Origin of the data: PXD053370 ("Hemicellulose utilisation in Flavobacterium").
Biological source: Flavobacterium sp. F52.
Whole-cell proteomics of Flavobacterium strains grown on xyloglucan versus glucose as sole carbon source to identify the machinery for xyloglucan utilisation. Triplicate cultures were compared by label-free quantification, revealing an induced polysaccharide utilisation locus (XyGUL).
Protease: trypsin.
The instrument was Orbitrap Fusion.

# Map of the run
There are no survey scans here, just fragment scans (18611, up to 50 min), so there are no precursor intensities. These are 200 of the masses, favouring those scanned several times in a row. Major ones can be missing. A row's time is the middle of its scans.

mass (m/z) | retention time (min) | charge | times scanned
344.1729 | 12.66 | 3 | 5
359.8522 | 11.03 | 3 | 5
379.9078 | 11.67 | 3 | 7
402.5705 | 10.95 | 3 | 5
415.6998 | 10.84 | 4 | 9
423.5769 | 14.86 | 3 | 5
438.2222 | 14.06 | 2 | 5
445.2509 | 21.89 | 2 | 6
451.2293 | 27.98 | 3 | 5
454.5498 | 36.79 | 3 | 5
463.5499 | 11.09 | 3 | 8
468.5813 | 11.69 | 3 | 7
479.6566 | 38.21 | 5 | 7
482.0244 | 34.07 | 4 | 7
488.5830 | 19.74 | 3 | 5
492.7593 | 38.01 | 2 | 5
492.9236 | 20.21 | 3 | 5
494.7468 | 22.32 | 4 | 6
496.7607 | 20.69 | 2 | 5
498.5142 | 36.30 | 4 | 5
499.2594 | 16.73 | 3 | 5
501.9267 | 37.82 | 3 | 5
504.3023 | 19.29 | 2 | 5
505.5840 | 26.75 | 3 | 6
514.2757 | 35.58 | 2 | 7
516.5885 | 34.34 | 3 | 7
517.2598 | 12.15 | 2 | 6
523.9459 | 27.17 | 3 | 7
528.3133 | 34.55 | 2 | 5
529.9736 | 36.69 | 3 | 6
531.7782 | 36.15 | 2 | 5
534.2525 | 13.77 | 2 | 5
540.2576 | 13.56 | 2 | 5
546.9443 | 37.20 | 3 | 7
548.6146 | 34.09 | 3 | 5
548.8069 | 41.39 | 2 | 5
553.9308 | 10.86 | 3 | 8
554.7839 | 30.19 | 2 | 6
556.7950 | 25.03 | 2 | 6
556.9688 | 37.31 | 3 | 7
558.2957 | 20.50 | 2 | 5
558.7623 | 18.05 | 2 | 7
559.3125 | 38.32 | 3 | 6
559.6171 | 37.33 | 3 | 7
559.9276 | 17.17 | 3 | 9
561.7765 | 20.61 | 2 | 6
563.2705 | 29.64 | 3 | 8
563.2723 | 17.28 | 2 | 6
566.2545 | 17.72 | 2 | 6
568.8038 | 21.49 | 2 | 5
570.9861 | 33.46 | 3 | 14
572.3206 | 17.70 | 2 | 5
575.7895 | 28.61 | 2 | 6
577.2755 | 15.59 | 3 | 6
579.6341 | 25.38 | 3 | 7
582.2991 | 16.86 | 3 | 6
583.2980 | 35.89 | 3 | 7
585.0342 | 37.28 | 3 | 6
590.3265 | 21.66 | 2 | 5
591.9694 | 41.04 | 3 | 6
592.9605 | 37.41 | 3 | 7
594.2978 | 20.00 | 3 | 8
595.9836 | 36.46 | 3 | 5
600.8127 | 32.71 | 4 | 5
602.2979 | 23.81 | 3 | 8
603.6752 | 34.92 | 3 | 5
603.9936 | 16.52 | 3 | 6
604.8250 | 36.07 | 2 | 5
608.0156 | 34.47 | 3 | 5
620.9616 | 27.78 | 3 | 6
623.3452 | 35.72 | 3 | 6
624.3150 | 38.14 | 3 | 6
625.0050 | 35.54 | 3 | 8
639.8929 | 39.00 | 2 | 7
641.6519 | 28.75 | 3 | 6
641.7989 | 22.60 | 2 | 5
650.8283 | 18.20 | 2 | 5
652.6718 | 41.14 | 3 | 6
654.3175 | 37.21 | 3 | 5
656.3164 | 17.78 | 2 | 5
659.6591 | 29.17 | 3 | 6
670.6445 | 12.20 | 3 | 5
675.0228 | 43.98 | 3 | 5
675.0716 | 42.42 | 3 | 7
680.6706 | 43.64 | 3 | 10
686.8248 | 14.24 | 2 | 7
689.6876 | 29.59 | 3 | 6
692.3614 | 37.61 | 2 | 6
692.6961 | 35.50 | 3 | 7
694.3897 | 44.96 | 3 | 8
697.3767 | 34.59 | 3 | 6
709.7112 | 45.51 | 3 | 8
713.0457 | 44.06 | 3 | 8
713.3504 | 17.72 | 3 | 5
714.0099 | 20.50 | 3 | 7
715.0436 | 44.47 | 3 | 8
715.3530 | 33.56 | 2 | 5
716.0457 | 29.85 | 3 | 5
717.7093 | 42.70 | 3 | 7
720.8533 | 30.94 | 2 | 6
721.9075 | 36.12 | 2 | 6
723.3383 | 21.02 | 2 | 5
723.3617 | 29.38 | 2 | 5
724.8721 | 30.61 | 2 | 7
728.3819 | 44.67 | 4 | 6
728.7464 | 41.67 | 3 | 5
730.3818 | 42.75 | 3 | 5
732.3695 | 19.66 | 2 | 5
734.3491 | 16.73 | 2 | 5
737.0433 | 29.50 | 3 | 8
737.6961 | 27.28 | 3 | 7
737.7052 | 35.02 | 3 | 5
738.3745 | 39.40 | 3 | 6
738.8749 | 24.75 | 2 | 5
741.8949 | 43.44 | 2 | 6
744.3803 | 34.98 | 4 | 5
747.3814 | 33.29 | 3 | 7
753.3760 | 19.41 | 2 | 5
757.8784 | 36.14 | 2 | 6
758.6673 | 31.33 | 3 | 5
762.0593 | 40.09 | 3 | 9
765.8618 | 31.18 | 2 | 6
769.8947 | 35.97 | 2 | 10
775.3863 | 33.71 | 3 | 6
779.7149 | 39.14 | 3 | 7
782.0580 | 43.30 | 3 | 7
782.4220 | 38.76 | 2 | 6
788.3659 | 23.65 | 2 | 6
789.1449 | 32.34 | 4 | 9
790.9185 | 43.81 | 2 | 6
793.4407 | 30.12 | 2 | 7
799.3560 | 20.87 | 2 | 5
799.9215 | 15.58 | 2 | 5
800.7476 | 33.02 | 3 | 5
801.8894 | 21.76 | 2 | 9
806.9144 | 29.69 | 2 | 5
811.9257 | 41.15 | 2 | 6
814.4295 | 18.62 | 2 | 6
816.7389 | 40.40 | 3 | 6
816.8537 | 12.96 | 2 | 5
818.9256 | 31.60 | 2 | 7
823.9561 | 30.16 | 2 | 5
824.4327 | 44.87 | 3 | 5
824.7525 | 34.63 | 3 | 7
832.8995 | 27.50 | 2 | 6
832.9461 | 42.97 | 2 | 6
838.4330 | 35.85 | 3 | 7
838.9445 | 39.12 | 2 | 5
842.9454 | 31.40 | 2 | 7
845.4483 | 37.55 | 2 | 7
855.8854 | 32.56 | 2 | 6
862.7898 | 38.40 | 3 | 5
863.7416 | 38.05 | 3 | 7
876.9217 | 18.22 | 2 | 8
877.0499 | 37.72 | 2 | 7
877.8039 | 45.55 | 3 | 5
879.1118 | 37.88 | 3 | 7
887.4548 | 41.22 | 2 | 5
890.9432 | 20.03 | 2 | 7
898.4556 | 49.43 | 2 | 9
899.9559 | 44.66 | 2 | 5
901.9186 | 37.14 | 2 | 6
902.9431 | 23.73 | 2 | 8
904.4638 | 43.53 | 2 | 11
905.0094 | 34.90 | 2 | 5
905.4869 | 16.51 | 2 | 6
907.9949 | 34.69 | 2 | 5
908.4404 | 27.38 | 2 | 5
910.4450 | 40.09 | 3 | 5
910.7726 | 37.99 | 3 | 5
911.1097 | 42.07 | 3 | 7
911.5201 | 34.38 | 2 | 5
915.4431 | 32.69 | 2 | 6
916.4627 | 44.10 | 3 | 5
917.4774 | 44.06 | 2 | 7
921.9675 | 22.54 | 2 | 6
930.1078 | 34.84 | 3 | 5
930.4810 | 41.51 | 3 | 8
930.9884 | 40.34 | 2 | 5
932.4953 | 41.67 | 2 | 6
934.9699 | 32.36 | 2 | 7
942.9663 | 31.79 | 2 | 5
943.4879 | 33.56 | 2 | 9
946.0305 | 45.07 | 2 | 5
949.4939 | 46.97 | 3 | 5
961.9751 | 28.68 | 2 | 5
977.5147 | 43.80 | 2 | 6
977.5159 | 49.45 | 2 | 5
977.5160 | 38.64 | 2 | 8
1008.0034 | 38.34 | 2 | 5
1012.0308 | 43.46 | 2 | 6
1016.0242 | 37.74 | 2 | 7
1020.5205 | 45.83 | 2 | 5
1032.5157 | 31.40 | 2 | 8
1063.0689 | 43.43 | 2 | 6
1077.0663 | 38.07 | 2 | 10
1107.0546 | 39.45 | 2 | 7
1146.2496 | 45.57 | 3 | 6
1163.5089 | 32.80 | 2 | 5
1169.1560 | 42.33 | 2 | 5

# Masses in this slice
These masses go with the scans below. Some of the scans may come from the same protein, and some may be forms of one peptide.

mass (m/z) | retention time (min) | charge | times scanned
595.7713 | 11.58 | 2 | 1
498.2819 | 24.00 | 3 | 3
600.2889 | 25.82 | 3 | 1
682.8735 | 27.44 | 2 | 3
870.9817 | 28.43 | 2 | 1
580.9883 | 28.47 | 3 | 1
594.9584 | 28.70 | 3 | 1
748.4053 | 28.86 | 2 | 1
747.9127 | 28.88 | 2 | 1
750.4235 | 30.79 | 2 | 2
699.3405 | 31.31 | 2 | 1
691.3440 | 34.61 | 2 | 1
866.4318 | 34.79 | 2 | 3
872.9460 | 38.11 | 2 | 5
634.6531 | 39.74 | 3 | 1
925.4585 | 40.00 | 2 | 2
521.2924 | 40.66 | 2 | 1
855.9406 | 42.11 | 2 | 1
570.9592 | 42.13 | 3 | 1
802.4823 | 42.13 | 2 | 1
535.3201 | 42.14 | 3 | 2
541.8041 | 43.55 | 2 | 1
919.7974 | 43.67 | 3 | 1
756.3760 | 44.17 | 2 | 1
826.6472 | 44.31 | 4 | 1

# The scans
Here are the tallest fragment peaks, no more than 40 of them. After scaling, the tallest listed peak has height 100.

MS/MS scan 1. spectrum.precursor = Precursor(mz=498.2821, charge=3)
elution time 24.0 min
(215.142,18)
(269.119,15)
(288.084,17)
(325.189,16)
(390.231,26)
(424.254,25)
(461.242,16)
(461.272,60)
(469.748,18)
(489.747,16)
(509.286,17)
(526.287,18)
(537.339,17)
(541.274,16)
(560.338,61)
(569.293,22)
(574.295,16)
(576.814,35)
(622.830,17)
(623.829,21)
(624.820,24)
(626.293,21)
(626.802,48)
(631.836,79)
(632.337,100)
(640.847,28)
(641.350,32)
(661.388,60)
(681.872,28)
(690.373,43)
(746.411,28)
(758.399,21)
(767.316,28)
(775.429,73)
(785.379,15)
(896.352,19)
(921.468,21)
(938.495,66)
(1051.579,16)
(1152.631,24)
Marked peaks: y3 (390.231); b4-H2O (424.254); y8-NH3++ (461.242); y4 (461.272); y8++ (469.748); y9++ (526.287); b5-H2O (537.339); y5 (560.338); y10++ (576.814); y11-H2O++ (631.836); y11-NH3++ (632.337); y11++ (640.847); y11++ iso1 (641.350); y6 (661.388); y12-NH3++ (681.872); y12++ (690.373); y7-NH3 (758.399); y7 (775.429); y8-NH3 (921.468); y8 (938.495); y9 (1051.579); y10 (1152.631)
Candidate: IVQTLYNTVADKK
Posterior probability: 0.99
Alternative assignments: none
Protein: UDP-glucose 6-dehydrogenase (tuaD, A0AAC9GI78, Flavobacterium anhuiense)

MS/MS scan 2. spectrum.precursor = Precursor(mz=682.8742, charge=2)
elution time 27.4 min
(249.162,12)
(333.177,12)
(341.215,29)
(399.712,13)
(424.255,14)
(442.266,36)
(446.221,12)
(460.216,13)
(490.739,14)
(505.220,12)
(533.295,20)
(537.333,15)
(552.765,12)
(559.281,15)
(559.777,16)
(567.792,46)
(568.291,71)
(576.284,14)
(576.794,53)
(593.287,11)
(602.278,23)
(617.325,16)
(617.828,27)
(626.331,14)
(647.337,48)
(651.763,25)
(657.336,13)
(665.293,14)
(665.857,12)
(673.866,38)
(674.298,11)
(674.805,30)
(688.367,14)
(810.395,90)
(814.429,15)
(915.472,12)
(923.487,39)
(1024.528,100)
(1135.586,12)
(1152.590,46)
Relative to scan 1, this peptide measures about 128.09 Da lighter. Shifted by that mass: that scan's y4 to 333.177 (y3 here), y6 to 533.295 (y5 here), y7 to 647.337 (y6 here), y8 to 810.395 (y7 here), y9 to 923.487 (y8 here).
Marked peaks: y3 (333.177); b3 (341.215); b4-H2O (424.255); b4 (442.266); y5 (533.295); b5-H2O (537.333); y10-H2O++ (567.792); y10-NH3++ (568.291); y10++ (576.794); y11-H2O++ (617.325); y11-NH3++ (617.828); y11++ (626.331); y6 (647.337); prec-H2O++ (673.866); y7 (810.395); y8 (923.487); y9 (1024.528); y10 (1152.590)
Candidate: IVQTLYNTVADK
Posterior probability: 0.99
Alternative assignments: none
Protein: UDP-glucose 6-dehydrogenase (tuaD, A0AAC9GI78, Flavobacterium anhuiense)

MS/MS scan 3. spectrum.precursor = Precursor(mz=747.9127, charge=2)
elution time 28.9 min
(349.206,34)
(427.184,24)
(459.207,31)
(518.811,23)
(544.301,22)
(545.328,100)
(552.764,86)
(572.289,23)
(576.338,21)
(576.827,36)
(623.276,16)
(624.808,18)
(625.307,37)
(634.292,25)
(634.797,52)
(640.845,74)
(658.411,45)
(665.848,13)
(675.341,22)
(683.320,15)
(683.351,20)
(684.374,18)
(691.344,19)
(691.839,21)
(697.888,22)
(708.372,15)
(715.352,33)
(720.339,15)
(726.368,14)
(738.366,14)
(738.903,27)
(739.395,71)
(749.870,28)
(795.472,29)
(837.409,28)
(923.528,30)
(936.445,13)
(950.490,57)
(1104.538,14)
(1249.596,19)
Marked peaks: y3 (349.206); b4 (459.207); y9++ (518.811); y5 (545.328); b5 (572.289); y11++ (640.845); y6 (658.411); b12-H2O++ (665.848); b6-NH3 (683.320); prec-H2O++ (738.903); prec-NH3++ (739.395); y7 (795.472); b7 (837.409); y8 (923.528); b8 (950.490)
Candidate: TLEDLQHLPVTTK
Posterior probability: 0.99
Alternative assignments: none
Protein: Phenylacetate-CoA ligase (SAMN02927916_0838, A0ABY0LBL6, Flavobacterium anhuiense)

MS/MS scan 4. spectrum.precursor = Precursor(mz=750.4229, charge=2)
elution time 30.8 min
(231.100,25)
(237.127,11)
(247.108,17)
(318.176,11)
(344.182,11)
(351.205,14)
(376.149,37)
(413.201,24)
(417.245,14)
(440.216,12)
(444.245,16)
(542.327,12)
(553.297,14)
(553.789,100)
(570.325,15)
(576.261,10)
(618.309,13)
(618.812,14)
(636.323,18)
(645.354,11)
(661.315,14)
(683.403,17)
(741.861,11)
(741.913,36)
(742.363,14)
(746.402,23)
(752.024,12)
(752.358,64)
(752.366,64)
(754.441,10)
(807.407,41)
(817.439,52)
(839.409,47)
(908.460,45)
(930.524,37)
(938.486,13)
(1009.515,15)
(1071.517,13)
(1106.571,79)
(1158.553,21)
Marked peaks: y3 (318.176); y4 (417.245); b4-NH3 (440.216); a5 (542.327); b5-NH3 (553.297); b5 (570.325); y6 (645.354); b6 (683.403); prec-NH3++ (741.913); y7 (746.402); b7 (754.441); y8 (817.439); y9 (930.524)
Candidate: KVDNIIATIDVNGK
Posterior probability: 0.90
Alternative assignments: none
Protein: a variant or close relative of Transketolase domain protein (NU08_3298, A0A444VWA3, Flavobacterium anhuiense)

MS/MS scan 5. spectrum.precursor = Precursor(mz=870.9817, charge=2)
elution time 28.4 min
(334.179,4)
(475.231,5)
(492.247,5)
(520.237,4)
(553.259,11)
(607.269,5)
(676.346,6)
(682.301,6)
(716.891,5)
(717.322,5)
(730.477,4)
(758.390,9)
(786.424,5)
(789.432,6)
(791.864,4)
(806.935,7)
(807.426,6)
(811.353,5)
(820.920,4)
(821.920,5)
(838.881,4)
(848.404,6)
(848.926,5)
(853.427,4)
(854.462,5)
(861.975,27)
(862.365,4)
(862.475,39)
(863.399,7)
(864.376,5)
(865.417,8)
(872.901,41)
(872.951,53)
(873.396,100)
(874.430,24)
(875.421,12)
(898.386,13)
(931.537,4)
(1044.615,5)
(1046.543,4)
Marked peaks: y14++ (806.935); prec-H2O++ (861.975); prec-NH3++ (862.475); y8 (931.537); y9 (1044.615)
Candidate: KPNTQQLSDLTIQVR
Posterior probability: 0.60
Alternative assignments: something else (0.40)
Protein: Transketolase domain protein (NU08_3298, A0A444VWA3, Flavobacterium anhuiense), if the peptide is right

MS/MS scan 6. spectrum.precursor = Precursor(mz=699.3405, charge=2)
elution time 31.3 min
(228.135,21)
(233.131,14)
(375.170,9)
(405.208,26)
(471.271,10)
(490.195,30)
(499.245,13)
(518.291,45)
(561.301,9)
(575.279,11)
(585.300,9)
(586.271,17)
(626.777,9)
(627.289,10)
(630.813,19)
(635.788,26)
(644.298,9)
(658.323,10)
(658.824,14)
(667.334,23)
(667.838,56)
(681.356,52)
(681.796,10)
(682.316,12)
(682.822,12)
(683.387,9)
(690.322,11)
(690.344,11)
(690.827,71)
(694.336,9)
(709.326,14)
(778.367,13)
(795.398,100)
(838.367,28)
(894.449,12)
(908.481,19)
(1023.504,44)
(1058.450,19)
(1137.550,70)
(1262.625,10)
Marked peaks: LN internal (228.135); a2 (233.131); b3 (375.170); y3 (405.208); b4 (490.195); y4 (518.291); y5 (681.356); prec-NH3++ (690.827); y6-NH3 (778.367); y6 (795.398); y7 (908.481); y8 (1023.504); y9 (1137.550)
Candidate: M[Oxidation]LNDLNYLETR
Posterior probability: 0.99
Alternative assignments: none
Protein: UDP-glucose 6-dehydrogenase (tuaD, A0AAC9GI78, Flavobacterium anhuiense)

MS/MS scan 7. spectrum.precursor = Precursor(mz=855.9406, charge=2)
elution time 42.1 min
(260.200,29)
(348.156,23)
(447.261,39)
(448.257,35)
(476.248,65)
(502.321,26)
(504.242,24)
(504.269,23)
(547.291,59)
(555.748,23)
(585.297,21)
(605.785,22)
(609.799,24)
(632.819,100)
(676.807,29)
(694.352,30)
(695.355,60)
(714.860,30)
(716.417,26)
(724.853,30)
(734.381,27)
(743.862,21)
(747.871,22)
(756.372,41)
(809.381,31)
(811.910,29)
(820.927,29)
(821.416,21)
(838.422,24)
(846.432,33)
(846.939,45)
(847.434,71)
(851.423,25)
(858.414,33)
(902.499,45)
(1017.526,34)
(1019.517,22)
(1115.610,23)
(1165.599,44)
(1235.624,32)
Marked peaks: y2 (260.200); FEA internal (348.156); a4 (448.257); b4 (476.248); y4 (502.321); b5 (547.291); b9++ (555.748); y10-NH3++ (609.799); b6 (694.352); y6 (716.417); y12-NH3++ (747.871); y12++ (756.372); b7 (809.381); y13-NH3++ (811.910); prec-H2O++ (846.939); prec-NH3++ (847.434); y7 (902.499); y8 (1017.526); y10 (1235.624)
Candidate: AKFEAFDWDVLEIK
Posterior probability: 0.85
Alternative assignments: AKFEAFDWDVIEIK (0.15)
Protein: Transketolase domain protein (NU08_3298, A0A444VWA3, Flavobacterium anhuiense)

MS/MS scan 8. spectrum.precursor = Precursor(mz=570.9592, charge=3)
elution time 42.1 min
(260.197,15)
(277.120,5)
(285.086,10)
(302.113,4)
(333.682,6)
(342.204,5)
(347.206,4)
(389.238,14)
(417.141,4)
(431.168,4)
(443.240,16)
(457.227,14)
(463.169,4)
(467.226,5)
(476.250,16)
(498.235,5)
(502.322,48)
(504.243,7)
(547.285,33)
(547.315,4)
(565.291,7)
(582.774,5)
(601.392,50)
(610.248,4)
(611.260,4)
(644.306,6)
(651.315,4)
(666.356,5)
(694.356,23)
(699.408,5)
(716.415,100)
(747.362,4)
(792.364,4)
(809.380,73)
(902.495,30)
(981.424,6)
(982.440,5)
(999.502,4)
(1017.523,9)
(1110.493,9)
Same neutral mass as scan 7, at another charge and at about the same time. Recurring here: scan 7's b5, b6, b7, y2, y4, y6, y7 and y8.
Marked peaks: y2 (260.197); FE internal (277.120); DW internal (302.113); VLE internal (342.204); b3 (347.206); y3 (389.238); DWD internal (417.141); y7-NH3++ (443.240); DVLE internal (457.227); b4 (476.250); b8++ (498.235); y4 (502.322); b5 (547.285); prec-NH3+++ (565.291); y5 (601.392); a6 (666.356); b6 (694.356); y6 (716.415); y12-H2O++ (747.362); b7-NH3 (792.364); b7 (809.380); y7 (902.495); y8-H2O (999.502); y8 (1017.523); b9 (1110.493)
Candidate: AKFEAFDWDVLEIK
Posterior probability: 0.85
Alternative assignments: AKFEAFDWDVIEIK (0.15)
Protein: Transketolase domain protein (NU08_3298, A0A444VWA3, Flavobacterium anhuiense)

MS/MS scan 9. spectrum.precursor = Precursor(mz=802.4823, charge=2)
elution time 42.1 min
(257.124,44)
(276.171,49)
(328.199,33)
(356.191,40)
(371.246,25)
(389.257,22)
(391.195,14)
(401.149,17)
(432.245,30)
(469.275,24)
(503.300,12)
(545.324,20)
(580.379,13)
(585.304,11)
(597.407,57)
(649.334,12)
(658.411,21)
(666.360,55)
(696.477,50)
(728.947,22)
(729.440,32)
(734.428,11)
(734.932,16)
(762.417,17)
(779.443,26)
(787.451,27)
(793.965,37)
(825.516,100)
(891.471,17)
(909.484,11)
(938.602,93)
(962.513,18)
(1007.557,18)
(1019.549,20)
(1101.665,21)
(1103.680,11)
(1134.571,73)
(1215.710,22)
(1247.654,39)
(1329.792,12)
Marked peaks: b2 (276.171); b3-H2O (371.246); b3 (389.257); LNY internal (391.195); b4 (503.300); y5-NH3 (580.379); y5 (597.407); b5-NH3 (649.334); b5 (666.360); y6 (696.477); y12++ (728.947); b6-NH3 (762.417); b6 (779.443); prec-NH3++ (793.965); y7 (825.516); y8 (938.602); b8 (1007.557); y9 (1101.665); y10 (1215.710)
Candidate: FKLNYIEVPLLVR
Posterior probability: 0.99
Alternative assignments: none
Looks chimeric with: AANVIDTMELIGEVK (2+, m/z 801.92): b3 (257.124); b4 (356.191); y4 (432.245); b5 (469.275); y6 (658.411); y7 (787.451); y9 (1019.549); y10 (1134.571); y11 (1247.654)

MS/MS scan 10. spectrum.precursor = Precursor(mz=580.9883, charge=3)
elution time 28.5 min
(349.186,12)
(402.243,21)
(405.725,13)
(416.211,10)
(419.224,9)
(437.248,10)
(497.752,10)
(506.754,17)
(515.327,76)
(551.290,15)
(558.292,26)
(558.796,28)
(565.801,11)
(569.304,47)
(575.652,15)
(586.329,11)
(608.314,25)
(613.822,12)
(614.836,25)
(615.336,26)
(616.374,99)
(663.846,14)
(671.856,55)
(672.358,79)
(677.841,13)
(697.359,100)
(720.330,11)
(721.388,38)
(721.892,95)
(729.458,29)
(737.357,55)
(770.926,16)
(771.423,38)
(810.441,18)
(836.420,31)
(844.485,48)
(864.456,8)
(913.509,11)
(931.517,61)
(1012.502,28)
Marked peaks: b6++ (349.186); y3 (402.243); b7++ (405.725); b9-H2O++ (497.752); b9++ (506.754); y4 (515.327); b5-H2O (551.290); b5 (569.304); b11++ (613.822); y5 (616.374); b6 (697.359); y6 (729.458); b7 (810.441); y7 (844.485); y8-H2O (913.509); y8 (931.517); b9 (1012.502)
Candidate: KPNTQQLSDLTIQVR
Posterior probability: 0.99
Alternative assignments: none
Protein: Transketolase domain protein (NU08_3298, A0A444VWA3, Flavobacterium anhuiense)

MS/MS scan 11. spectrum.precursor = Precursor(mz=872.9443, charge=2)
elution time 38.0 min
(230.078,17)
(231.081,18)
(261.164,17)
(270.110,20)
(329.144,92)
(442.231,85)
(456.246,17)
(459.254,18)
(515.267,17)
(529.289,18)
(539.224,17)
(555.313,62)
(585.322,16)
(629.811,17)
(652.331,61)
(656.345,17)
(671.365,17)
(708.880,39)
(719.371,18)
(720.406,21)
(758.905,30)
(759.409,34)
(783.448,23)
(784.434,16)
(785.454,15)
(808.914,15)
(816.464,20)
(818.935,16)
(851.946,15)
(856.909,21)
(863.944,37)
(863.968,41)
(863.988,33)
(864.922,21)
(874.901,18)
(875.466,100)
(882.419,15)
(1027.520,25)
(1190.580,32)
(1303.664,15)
Marked peaks: b2 (230.078); b3 (329.144); b4 (442.231); b5 (555.313); y11++ (652.331); y12++ (708.880); y7 (783.448); prec-H2O++ (863.944); y9 (1027.520); y10 (1190.580); y11 (1303.664)
Candidate: NDVILYDELSHASIR
Posterior probability: 0.90
Alternative assignments: none

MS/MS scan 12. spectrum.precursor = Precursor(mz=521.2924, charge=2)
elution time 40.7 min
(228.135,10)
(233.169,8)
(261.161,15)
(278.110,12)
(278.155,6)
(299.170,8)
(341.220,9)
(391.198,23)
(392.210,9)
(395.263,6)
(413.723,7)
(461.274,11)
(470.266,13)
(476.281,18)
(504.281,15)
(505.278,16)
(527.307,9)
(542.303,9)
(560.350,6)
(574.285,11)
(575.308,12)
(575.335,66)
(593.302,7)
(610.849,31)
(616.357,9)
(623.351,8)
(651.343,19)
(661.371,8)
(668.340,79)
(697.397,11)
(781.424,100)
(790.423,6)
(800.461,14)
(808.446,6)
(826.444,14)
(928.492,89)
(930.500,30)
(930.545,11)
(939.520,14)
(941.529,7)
Marked peaks: NL internal (228.135); b2 (261.161); YN internal (278.110); y2 (278.155); LYN internal (391.198); LYNL internal (504.281); y4 (505.278); a5 (623.351); b5 (651.343); y5 (668.340); y6 (781.424); y7 (928.492)
Candidate: IFLYNLMK
Posterior probability: 0.99
Alternative assignments: none
Protein: Transcription factor jumonji domain-containing protein (NU08_1787, A0A444W0U0, Flavobacterium anhuiense)

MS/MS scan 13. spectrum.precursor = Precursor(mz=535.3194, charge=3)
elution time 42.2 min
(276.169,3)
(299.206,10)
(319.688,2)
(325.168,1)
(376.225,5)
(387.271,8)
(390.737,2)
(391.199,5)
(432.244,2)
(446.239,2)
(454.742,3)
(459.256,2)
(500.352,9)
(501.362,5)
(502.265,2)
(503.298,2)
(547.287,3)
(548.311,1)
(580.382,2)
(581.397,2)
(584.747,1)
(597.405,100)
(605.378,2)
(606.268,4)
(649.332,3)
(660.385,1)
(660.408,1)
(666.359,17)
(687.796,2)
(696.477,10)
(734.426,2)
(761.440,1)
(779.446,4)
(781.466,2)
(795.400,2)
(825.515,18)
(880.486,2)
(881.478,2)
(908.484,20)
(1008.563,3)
The same neutral mass as scan 9, at another charge and at about the same time. Shared peaks include that scan's b2, b4, b5, b6, y5, y6 and y7.
Marked peaks: b2 (276.169); y5++ (299.206); b5-NH3++ (325.168); y3 (387.271); b7++ (454.742); y4 (500.352); b4 (503.298); y5-NH3 (580.382); y5 (597.405); b5-NH3 (649.332); b5 (666.359); y6 (696.477); b6-H2O (761.440); b6 (779.446); y7 (825.515); a7 (880.486); b7 (908.484)
Candidate: FKLNYIEVPLLVR
Posterior probability: 0.90
Alternative assignments: none

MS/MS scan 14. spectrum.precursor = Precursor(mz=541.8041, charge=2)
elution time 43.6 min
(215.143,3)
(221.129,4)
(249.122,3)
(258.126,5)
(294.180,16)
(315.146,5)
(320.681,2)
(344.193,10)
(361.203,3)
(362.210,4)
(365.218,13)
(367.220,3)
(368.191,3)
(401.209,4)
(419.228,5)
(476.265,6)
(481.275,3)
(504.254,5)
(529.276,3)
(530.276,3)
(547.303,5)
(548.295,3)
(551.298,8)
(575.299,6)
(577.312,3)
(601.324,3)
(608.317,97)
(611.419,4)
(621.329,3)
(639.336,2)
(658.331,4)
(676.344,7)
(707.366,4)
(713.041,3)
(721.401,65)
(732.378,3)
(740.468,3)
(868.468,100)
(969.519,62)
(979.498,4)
Marked peaks: b2 (215.143); TF-CO internal (221.129); TF internal (249.122); y2 (294.180); GWA internal (315.146); b3-H2O (344.193); y6++ (361.203); b3 (362.210); y3 (365.218); TFLG internal (419.228); y8-H2O++ (476.265); y4 (551.298); y5 (608.317); y6 (721.401); y7 (868.468); y8 (969.519)
Candidate: ITFLGWAFK
Posterior probability: 0.99
Alternative assignments: none
Protein: UDP-glucose 6-dehydrogenase (tuaD, A0AAC9GI78, Flavobacterium anhuiense)

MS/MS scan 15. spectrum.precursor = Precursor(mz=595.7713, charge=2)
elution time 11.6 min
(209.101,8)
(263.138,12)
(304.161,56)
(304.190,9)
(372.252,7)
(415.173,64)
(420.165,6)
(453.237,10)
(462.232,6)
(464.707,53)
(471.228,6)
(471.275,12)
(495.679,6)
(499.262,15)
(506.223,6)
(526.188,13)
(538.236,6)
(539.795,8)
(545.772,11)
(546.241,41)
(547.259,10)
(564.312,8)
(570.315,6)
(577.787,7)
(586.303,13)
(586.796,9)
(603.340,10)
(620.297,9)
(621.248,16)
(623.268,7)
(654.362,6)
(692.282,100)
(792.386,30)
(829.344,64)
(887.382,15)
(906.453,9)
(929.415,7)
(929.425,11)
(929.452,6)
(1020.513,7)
Marked peaks: HA internal (209.101); b2 (263.138); y2 (304.161); y7++ (415.173); y8++ (464.707); b4 (499.262); y4 (506.223); y9++ (546.241); b5 (570.315); y5 (621.248); y6 (692.282); y7 (829.344); b8 (887.382)
Candidate: VYVHADSDER
Posterior probability: 0.99
Alternative assignments: none

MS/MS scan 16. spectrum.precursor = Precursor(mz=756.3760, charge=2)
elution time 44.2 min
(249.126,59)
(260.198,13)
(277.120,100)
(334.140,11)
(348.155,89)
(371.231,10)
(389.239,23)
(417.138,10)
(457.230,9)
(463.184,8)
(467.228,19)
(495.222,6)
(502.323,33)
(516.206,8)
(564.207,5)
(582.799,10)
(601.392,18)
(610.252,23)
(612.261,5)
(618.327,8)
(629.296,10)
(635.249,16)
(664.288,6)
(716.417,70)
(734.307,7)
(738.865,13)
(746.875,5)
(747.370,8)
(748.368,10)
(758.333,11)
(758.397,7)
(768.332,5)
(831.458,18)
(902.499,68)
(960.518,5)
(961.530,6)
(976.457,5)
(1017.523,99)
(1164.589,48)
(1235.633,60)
Compared with scan 8, the neutral mass is about 199.12 Da lighter. The peaks in common include that scan's y2, y3, y4, y5, y6, y7 and y8. Shifted by that mass: scan 8's b7 to 610.252 (b5 here).
Marked peaks: a2 (249.126); y2 (260.198); b2 (277.120); AFD internal (334.140); b3 (348.155); y3-H2O (371.231); y3 (389.239); DWD internal (417.138); DVLE internal (457.230); EAFD internal (463.184); a4 (467.228); b4 (495.222); y4 (502.323); DWDV internal (516.206); FDWD internal (564.207); y9++ (582.799); y5 (601.392); b5 (610.252); y10++ (618.327); y6 (716.417); prec-H2O++ (747.370); y7 (902.499); y8 (1017.523); y9 (1164.589); y10 (1235.633)
Candidate: FEAFDWDVLEIK
Posterior probability: 0.85
Alternative assignments: FEAFDWDVIEIK (0.15)
Protein: Transketolase domain protein (NU08_3298, A0A444VWA3, Flavobacterium anhuiense)

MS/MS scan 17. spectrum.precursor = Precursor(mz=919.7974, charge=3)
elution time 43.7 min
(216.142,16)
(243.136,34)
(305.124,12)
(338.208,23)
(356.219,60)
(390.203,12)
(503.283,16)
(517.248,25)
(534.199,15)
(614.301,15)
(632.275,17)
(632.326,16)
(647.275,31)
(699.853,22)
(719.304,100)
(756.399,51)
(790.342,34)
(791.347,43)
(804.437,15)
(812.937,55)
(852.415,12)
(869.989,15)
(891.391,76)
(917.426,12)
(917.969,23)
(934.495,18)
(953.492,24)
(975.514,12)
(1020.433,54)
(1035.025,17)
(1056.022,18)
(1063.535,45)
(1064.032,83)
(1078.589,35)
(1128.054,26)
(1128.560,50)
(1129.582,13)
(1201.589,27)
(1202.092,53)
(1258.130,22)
Marked peaks: b2 (243.136); b3-H2O (338.208); b3 (356.219); LFE internal (390.203); b4 (503.283); y4 (517.248); y5 (632.275); b5 (632.326); b13++ (699.853); y6 (719.304); b14++ (756.399); y7 (790.342); b15++ (812.937); b7 (852.415); y8 (891.391); y17++ (917.969); y18++ (953.492); b18-H2O++ (975.514); y9 (1020.433); y19++ (1035.025); y20++ (1063.535); y20++ iso1 (1064.032); y21++ (1128.054); y21++ iso1 (1128.560); y22++ (1201.589); y22++ iso1 (1202.092); y23++ (1258.130)
Candidate: EILFEGYAPHGIAILIETASDNNNR
Posterior probability: 0.99
Alternative assignments: none
Protein: Probable transcriptional regulatory protein NU08_4570 (NU08_4570, A0A444VS08, Flavobacterium anhuiense)

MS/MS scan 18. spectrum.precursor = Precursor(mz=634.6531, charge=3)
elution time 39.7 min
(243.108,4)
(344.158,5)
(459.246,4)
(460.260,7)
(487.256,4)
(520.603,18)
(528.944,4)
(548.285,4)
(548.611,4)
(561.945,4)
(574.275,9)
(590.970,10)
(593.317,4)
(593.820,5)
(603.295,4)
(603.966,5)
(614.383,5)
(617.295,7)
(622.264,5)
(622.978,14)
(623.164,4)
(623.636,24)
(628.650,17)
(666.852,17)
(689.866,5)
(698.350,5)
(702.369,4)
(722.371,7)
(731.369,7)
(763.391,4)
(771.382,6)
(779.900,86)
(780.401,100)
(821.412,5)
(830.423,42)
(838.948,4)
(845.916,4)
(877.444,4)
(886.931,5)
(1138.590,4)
Marked peaks: b2 (243.108); b3 (344.158); y3 (459.246); PEFL internal (487.256); y4 (574.275); y9++ (593.317); y9++ iso1 (593.820); prec-H2O+++ (628.650); y10++ (666.852); y5 (702.369); b12++ (722.371); y11++ (731.369); y12-NH3++ (771.382); y12++ (779.900); y12++ iso1 (780.401); y13-H2O++ (821.412); y13++ (830.423)
Candidate: NQTPEFLQEIKDHFR
Posterior probability: 0.99
Alternative assignments: none
Protein: Phenylacetate-CoA ligase (SAMN02927916_0838, A0ABY0LBL6, Flavobacterium anhuiense)

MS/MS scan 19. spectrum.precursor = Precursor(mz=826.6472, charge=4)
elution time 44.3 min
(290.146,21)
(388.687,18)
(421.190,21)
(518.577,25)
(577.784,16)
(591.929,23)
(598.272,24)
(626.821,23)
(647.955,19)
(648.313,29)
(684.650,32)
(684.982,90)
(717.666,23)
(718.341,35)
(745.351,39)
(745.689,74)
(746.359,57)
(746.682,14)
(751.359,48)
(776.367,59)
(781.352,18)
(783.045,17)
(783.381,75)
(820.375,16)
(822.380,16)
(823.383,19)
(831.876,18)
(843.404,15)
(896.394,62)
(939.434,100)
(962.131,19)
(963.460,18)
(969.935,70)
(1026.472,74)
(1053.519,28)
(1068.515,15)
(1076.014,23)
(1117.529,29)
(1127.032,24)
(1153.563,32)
Marked peaks: y2 (290.146); y6++ (388.687); y3 (421.190); y10++ (626.821); y5 (648.313); b20+++ (684.650); b21+++ (717.666); b22+++ (751.359); y6 (776.367); b16++ (781.352); prec-NH3++++ (822.380); b17++ (831.876); b24+++ (843.404); b18++ (896.394); y7 (939.434); b19++ (969.935); b20++ (1026.472); b21++ (1076.014); b22-H2O++ (1117.529); y9 (1153.563)
Candidate: MVHAVNSGHPGGSLGC[Carbamidomethyl]TEFLVTLYQNIMDR
Posterior probability: 0.90
Alternative assignments: none
Protein: Transketolase domain protein (NU08_3298, A0A444VWA3, Flavobacterium anhuiense)

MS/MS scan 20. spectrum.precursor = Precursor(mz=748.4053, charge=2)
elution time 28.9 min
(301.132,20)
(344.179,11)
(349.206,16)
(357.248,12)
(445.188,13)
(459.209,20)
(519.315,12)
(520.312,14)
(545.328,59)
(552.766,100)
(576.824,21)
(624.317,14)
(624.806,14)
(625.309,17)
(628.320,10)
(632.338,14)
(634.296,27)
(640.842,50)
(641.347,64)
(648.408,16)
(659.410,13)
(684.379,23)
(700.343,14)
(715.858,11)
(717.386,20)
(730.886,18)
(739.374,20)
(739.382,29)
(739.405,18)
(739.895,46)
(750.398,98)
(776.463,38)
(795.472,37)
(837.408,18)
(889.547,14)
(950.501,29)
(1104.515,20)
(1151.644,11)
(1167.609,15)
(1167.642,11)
Marked peaks: b3 (344.179); y3 (349.206); b4 (459.209); y5 (545.328); y11-NH3++ (632.338); y11++ (640.842); y11++ iso1 (641.347); b6 (700.343); prec-NH3++ (739.405); y7 (795.472); b7 (837.408); b8 (950.501); y10 (1151.644)
Candidate: TLEDLQHLPVTTK at M+1
Posterior probability: 0.90
Alternative assignments: none
Protein: Phenylacetate-CoA ligase (SAMN02927916_0838, A0ABY0LBL6, Flavobacterium anhuiense)

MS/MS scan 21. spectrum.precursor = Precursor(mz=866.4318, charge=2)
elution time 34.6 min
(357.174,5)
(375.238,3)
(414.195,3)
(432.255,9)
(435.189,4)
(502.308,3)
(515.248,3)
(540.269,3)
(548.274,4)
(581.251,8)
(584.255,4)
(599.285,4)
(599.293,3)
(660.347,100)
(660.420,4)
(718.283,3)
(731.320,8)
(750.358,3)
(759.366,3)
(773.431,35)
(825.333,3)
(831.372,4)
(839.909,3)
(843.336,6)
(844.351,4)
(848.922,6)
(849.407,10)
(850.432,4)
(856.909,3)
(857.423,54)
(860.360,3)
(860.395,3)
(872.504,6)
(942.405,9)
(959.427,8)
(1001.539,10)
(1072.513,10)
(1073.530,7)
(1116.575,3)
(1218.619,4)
Marked peaks: b3 (357.174); y3 (375.238); b4 (414.195); y4 (432.255); b5 (515.248); y6 (660.347); b7 (731.320); y7 (773.431); b8-NH3 (843.336); prec-H2O++ (857.423); b8 (860.360); y8 (872.504); b9-NH3 (942.405); b9 (959.427); y9 (1001.539); b10 (1072.513); y10 (1116.575)
Candidate: QIDGTTDEVLPMGSLR
Posterior probability: 0.50
Alternative assignments: QIDGTTDEVLPMGSIR (0.50)
Protein: Transketolase domain protein (NU08_3298, A0A444VWA3, Flavobacterium anhuiense)

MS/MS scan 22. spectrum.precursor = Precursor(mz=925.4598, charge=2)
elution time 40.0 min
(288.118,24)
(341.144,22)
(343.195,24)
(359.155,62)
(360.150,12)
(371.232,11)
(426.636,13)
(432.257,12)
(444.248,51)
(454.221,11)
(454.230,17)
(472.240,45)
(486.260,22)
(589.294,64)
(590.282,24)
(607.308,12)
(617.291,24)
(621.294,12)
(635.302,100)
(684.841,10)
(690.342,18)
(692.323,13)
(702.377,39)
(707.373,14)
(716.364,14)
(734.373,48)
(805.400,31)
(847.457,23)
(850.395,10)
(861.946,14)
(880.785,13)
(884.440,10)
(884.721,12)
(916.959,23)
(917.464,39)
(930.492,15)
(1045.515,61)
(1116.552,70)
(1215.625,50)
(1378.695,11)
Marked peaks: b3 (288.118); b4-H2O (341.144); SAAI internal (343.195); b4 (359.155); a5 (444.248); b5-H2O (454.230); b5 (472.240); y5 (589.294); a6 (607.308); b6-H2O (617.291); b6 (635.302); y6 (702.377); b7-H2O (716.364); b7 (734.373); b8 (805.400); prec-NH3++ (916.959); prec-NH3++ iso1 (917.464); y8 (930.492); y9 (1045.515); y10 (1116.552); y11 (1215.625); y12 (1378.695)
Candidate: ESAAIYVADDLINEQAK
Posterior probability: 0.99
Alternative assignments: none
Protein: a variant or close relative of UDP-glucose 6-dehydrogenase (tuaD, A0AAC9GI78, Flavobacterium anhuiense)

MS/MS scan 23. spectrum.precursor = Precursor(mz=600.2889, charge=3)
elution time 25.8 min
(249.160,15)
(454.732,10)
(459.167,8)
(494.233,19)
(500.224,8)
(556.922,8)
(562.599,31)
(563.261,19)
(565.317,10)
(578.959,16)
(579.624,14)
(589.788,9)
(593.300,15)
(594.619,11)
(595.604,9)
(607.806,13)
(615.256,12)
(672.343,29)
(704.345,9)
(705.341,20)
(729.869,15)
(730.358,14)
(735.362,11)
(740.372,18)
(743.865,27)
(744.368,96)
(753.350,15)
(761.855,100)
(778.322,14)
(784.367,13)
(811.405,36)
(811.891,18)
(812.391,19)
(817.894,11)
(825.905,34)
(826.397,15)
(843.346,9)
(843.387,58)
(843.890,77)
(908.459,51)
Marked peaks: a2 (249.160); y8++ (454.732); y4 (494.233); SM[Oxidation]HK internal (500.224); prec-CH4SO+++ (578.959); y5 (593.300); y12-CH4SO++ (672.343); y12++ (704.345); y6 (740.372); y13++ (761.855); b13++ (784.367); y7 (811.405); y14++ (843.387); y14++ iso1 (843.890); y8 (908.459)
Candidate: IYDSM[Oxidation]HKPAFVFDGR
Posterior probability: 0.99
Alternative assignments: none
Protein: UDP-glucose 6-dehydrogenase (tuaD, A0AAC9GI78, Flavobacterium anhuiense)

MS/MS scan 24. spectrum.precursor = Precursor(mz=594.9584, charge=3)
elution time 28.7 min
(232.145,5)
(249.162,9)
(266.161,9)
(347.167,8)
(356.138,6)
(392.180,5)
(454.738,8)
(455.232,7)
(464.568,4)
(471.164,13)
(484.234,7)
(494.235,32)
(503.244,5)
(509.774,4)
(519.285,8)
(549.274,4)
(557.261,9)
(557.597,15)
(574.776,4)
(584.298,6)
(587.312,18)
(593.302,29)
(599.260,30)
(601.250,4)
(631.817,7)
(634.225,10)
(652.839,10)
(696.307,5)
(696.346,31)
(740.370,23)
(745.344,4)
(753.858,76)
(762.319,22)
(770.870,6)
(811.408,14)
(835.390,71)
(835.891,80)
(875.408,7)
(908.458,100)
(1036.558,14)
Against scan 23, the neutral mass is about 15.99 Da lighter. Shared peaks include that scan's y4, y5, y6, y7, y8 and y8++. Moved by the same mass, divided by the ion's charge: that scan's y12++ to 696.346, y13++ to 753.858, y14++ to 835.390.
Marked peaks: a2 (249.162); HK internal (266.161); y3 (347.167); SMH internal (356.138); b3 (392.180); y8++ (454.738); y12+++ (464.568); DSMH internal (471.164); SMHK internal (484.234); y4 (494.235); y9-H2O++ (509.774); y14+++ (557.261); y14+++ iso1 (557.597); y10++ (587.312); y5 (593.302); y11++ (652.839); y12++ (696.346); y6 (740.370); y13-NH3++ (745.344); y13++ (753.858); y7 (811.408); y14++ (835.390); y14++ iso1 (835.891); b7 (875.408); y8 (908.458); y9 (1036.558)
Candidate: IYDSMHKPAFVFDGR
Posterior probability: 0.99
Alternative assignments: none
Protein: UDP-glucose 6-dehydrogenase (tuaD, A0AAC9GI78, Flavobacterium anhuiense)

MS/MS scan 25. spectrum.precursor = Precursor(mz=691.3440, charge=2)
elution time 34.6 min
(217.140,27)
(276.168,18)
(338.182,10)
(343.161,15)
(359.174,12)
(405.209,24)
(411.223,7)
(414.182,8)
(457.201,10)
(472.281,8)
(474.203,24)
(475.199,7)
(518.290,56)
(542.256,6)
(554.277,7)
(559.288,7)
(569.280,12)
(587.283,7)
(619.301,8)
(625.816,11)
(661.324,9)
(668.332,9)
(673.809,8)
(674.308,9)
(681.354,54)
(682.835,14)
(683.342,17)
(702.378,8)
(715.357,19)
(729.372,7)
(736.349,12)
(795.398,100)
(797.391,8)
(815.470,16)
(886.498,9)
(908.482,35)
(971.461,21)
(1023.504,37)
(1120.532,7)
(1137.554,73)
Against scan 6, this peptide measures about 15.99 Da lighter. The peaks in common include scan 6's y3, y4, y5, y6, y7, y8 and y9. Shifted by that mass: that scan's b3 to 359.174, b4 to 474.203.
Marked peaks: a2 (217.140); y2 (276.168); LND internal (343.161); b3 (359.174); y3 (405.209); NDLN internal (457.201); b4 (474.203); y4 (518.290); a5 (559.288); y9++ (569.280); b5 (587.283); y10++ (625.816); y5 (681.354); prec-NH3++ (682.835); prec-NH3++ iso1 (683.342); y6 (795.398); y7 (908.482); y8 (1023.504); y9-NH3 (1120.532); y9 (1137.554)
Candidate: MLNDLNYLETR
Posterior probability: 0.99
Alternative assignments: none
Protein: UDP-glucose 6-dehydrogenase (tuaD, A0AAC9GI78, Flavobacterium anhuiense)

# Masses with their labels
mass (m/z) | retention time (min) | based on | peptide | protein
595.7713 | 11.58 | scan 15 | VYVHADSDER | -
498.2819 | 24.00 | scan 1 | IVQTLYNTVADKK | tuaD
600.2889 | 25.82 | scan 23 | IYDSM[Oxidation]HKPAFVFDGR | tuaD
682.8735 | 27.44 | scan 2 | IVQTLYNTVADK | tuaD
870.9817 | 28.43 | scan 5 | KPNTQQLSDLTIQVR (uncertain) | Transketolase domain protein (A0A444VWA3), if the peptide is right
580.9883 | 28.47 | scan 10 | KPNTQQLSDLTIQVR | Transketolase domain protein (A0A444VWA3)
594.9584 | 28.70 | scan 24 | IYDSMHKPAFVFDGR | tuaD
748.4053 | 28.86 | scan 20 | TLEDLQHLPVTTK at M+1 | Phenylacetate-CoA ligase (A0ABY0LBL6)
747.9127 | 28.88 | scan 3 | TLEDLQHLPVTTK | Phenylacetate-CoA ligase (A0ABY0LBL6)
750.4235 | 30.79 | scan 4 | KVDNIIATIDVNGK | a variant or close relative of Transketolase domain protein (A0A444VWA3)
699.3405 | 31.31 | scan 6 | M[Oxidation]LNDLNYLETR | tuaD
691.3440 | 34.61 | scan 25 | MLNDLNYLETR | tuaD
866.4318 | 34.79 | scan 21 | QIDGTTDEVLPMGSLR (I or L uncertain) | Transketolase domain protein (A0A444VWA3)
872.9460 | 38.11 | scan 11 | NDVILYDELSHASIR | -
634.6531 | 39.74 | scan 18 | NQTPEFLQEIKDHFR | Phenylacetate-CoA ligase (A0ABY0LBL6)
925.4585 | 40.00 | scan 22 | ESAAIYVADDLINEQAK | a variant or close relative of tuaD
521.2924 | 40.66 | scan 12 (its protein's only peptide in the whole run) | IFLYNLMK | Transcription factor jumonji domain-containing protein (A0A444W0U0) (rests on one peptide)
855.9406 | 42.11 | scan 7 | AKFEAFDWDVLEIK | Transketolase domain protein (A0A444VWA3)
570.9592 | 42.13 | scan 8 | AKFEAFDWDVLEIK | Transketolase domain protein (A0A444VWA3)
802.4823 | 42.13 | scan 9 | FKLNYIEVPLLVR | -
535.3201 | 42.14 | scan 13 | FKLNYIEVPLLVR | -
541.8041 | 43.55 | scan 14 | ITFLGWAFK | tuaD
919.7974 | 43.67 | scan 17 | EILFEGYAPHGIAILIETASDNNNR | Probable transcriptional regulatory protein NU08_4570 (A0A444VS08)
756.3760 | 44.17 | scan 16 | FEAFDWDVLEIK | Transketolase domain protein (A0A444VWA3)
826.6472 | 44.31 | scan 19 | MVHAVNSGHPGGSLGC[Carbamidomethyl]TEFLVTLYQNIMDR | Transketolase domain protein (A0A444VWA3)

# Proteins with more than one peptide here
- Scans 1, 2, 6, 14, 22, 23, 24 and 25: 6 peptides of UDP-glucose 6-dehydrogenase (tuaD, A0AAC9GI78, Flavobacterium anhuiense) or of its close relatives.
- Scans 3, 18 and 20: 2 peptides of Phenylacetate-CoA ligase (SAMN02927916_0838, A0ABY0LBL6, Flavobacterium anhuiense). These scans cover residues 51-63 and 378-392 of its 432 residues.
- Scans 4, 7, 8, 10, 16, 19 and 21: 6 peptides of Transketolase domain protein (NU08_3298, A0A444VWA3, Flavobacterium anhuiense) or of its close relatives. Scan 5 may belong here too.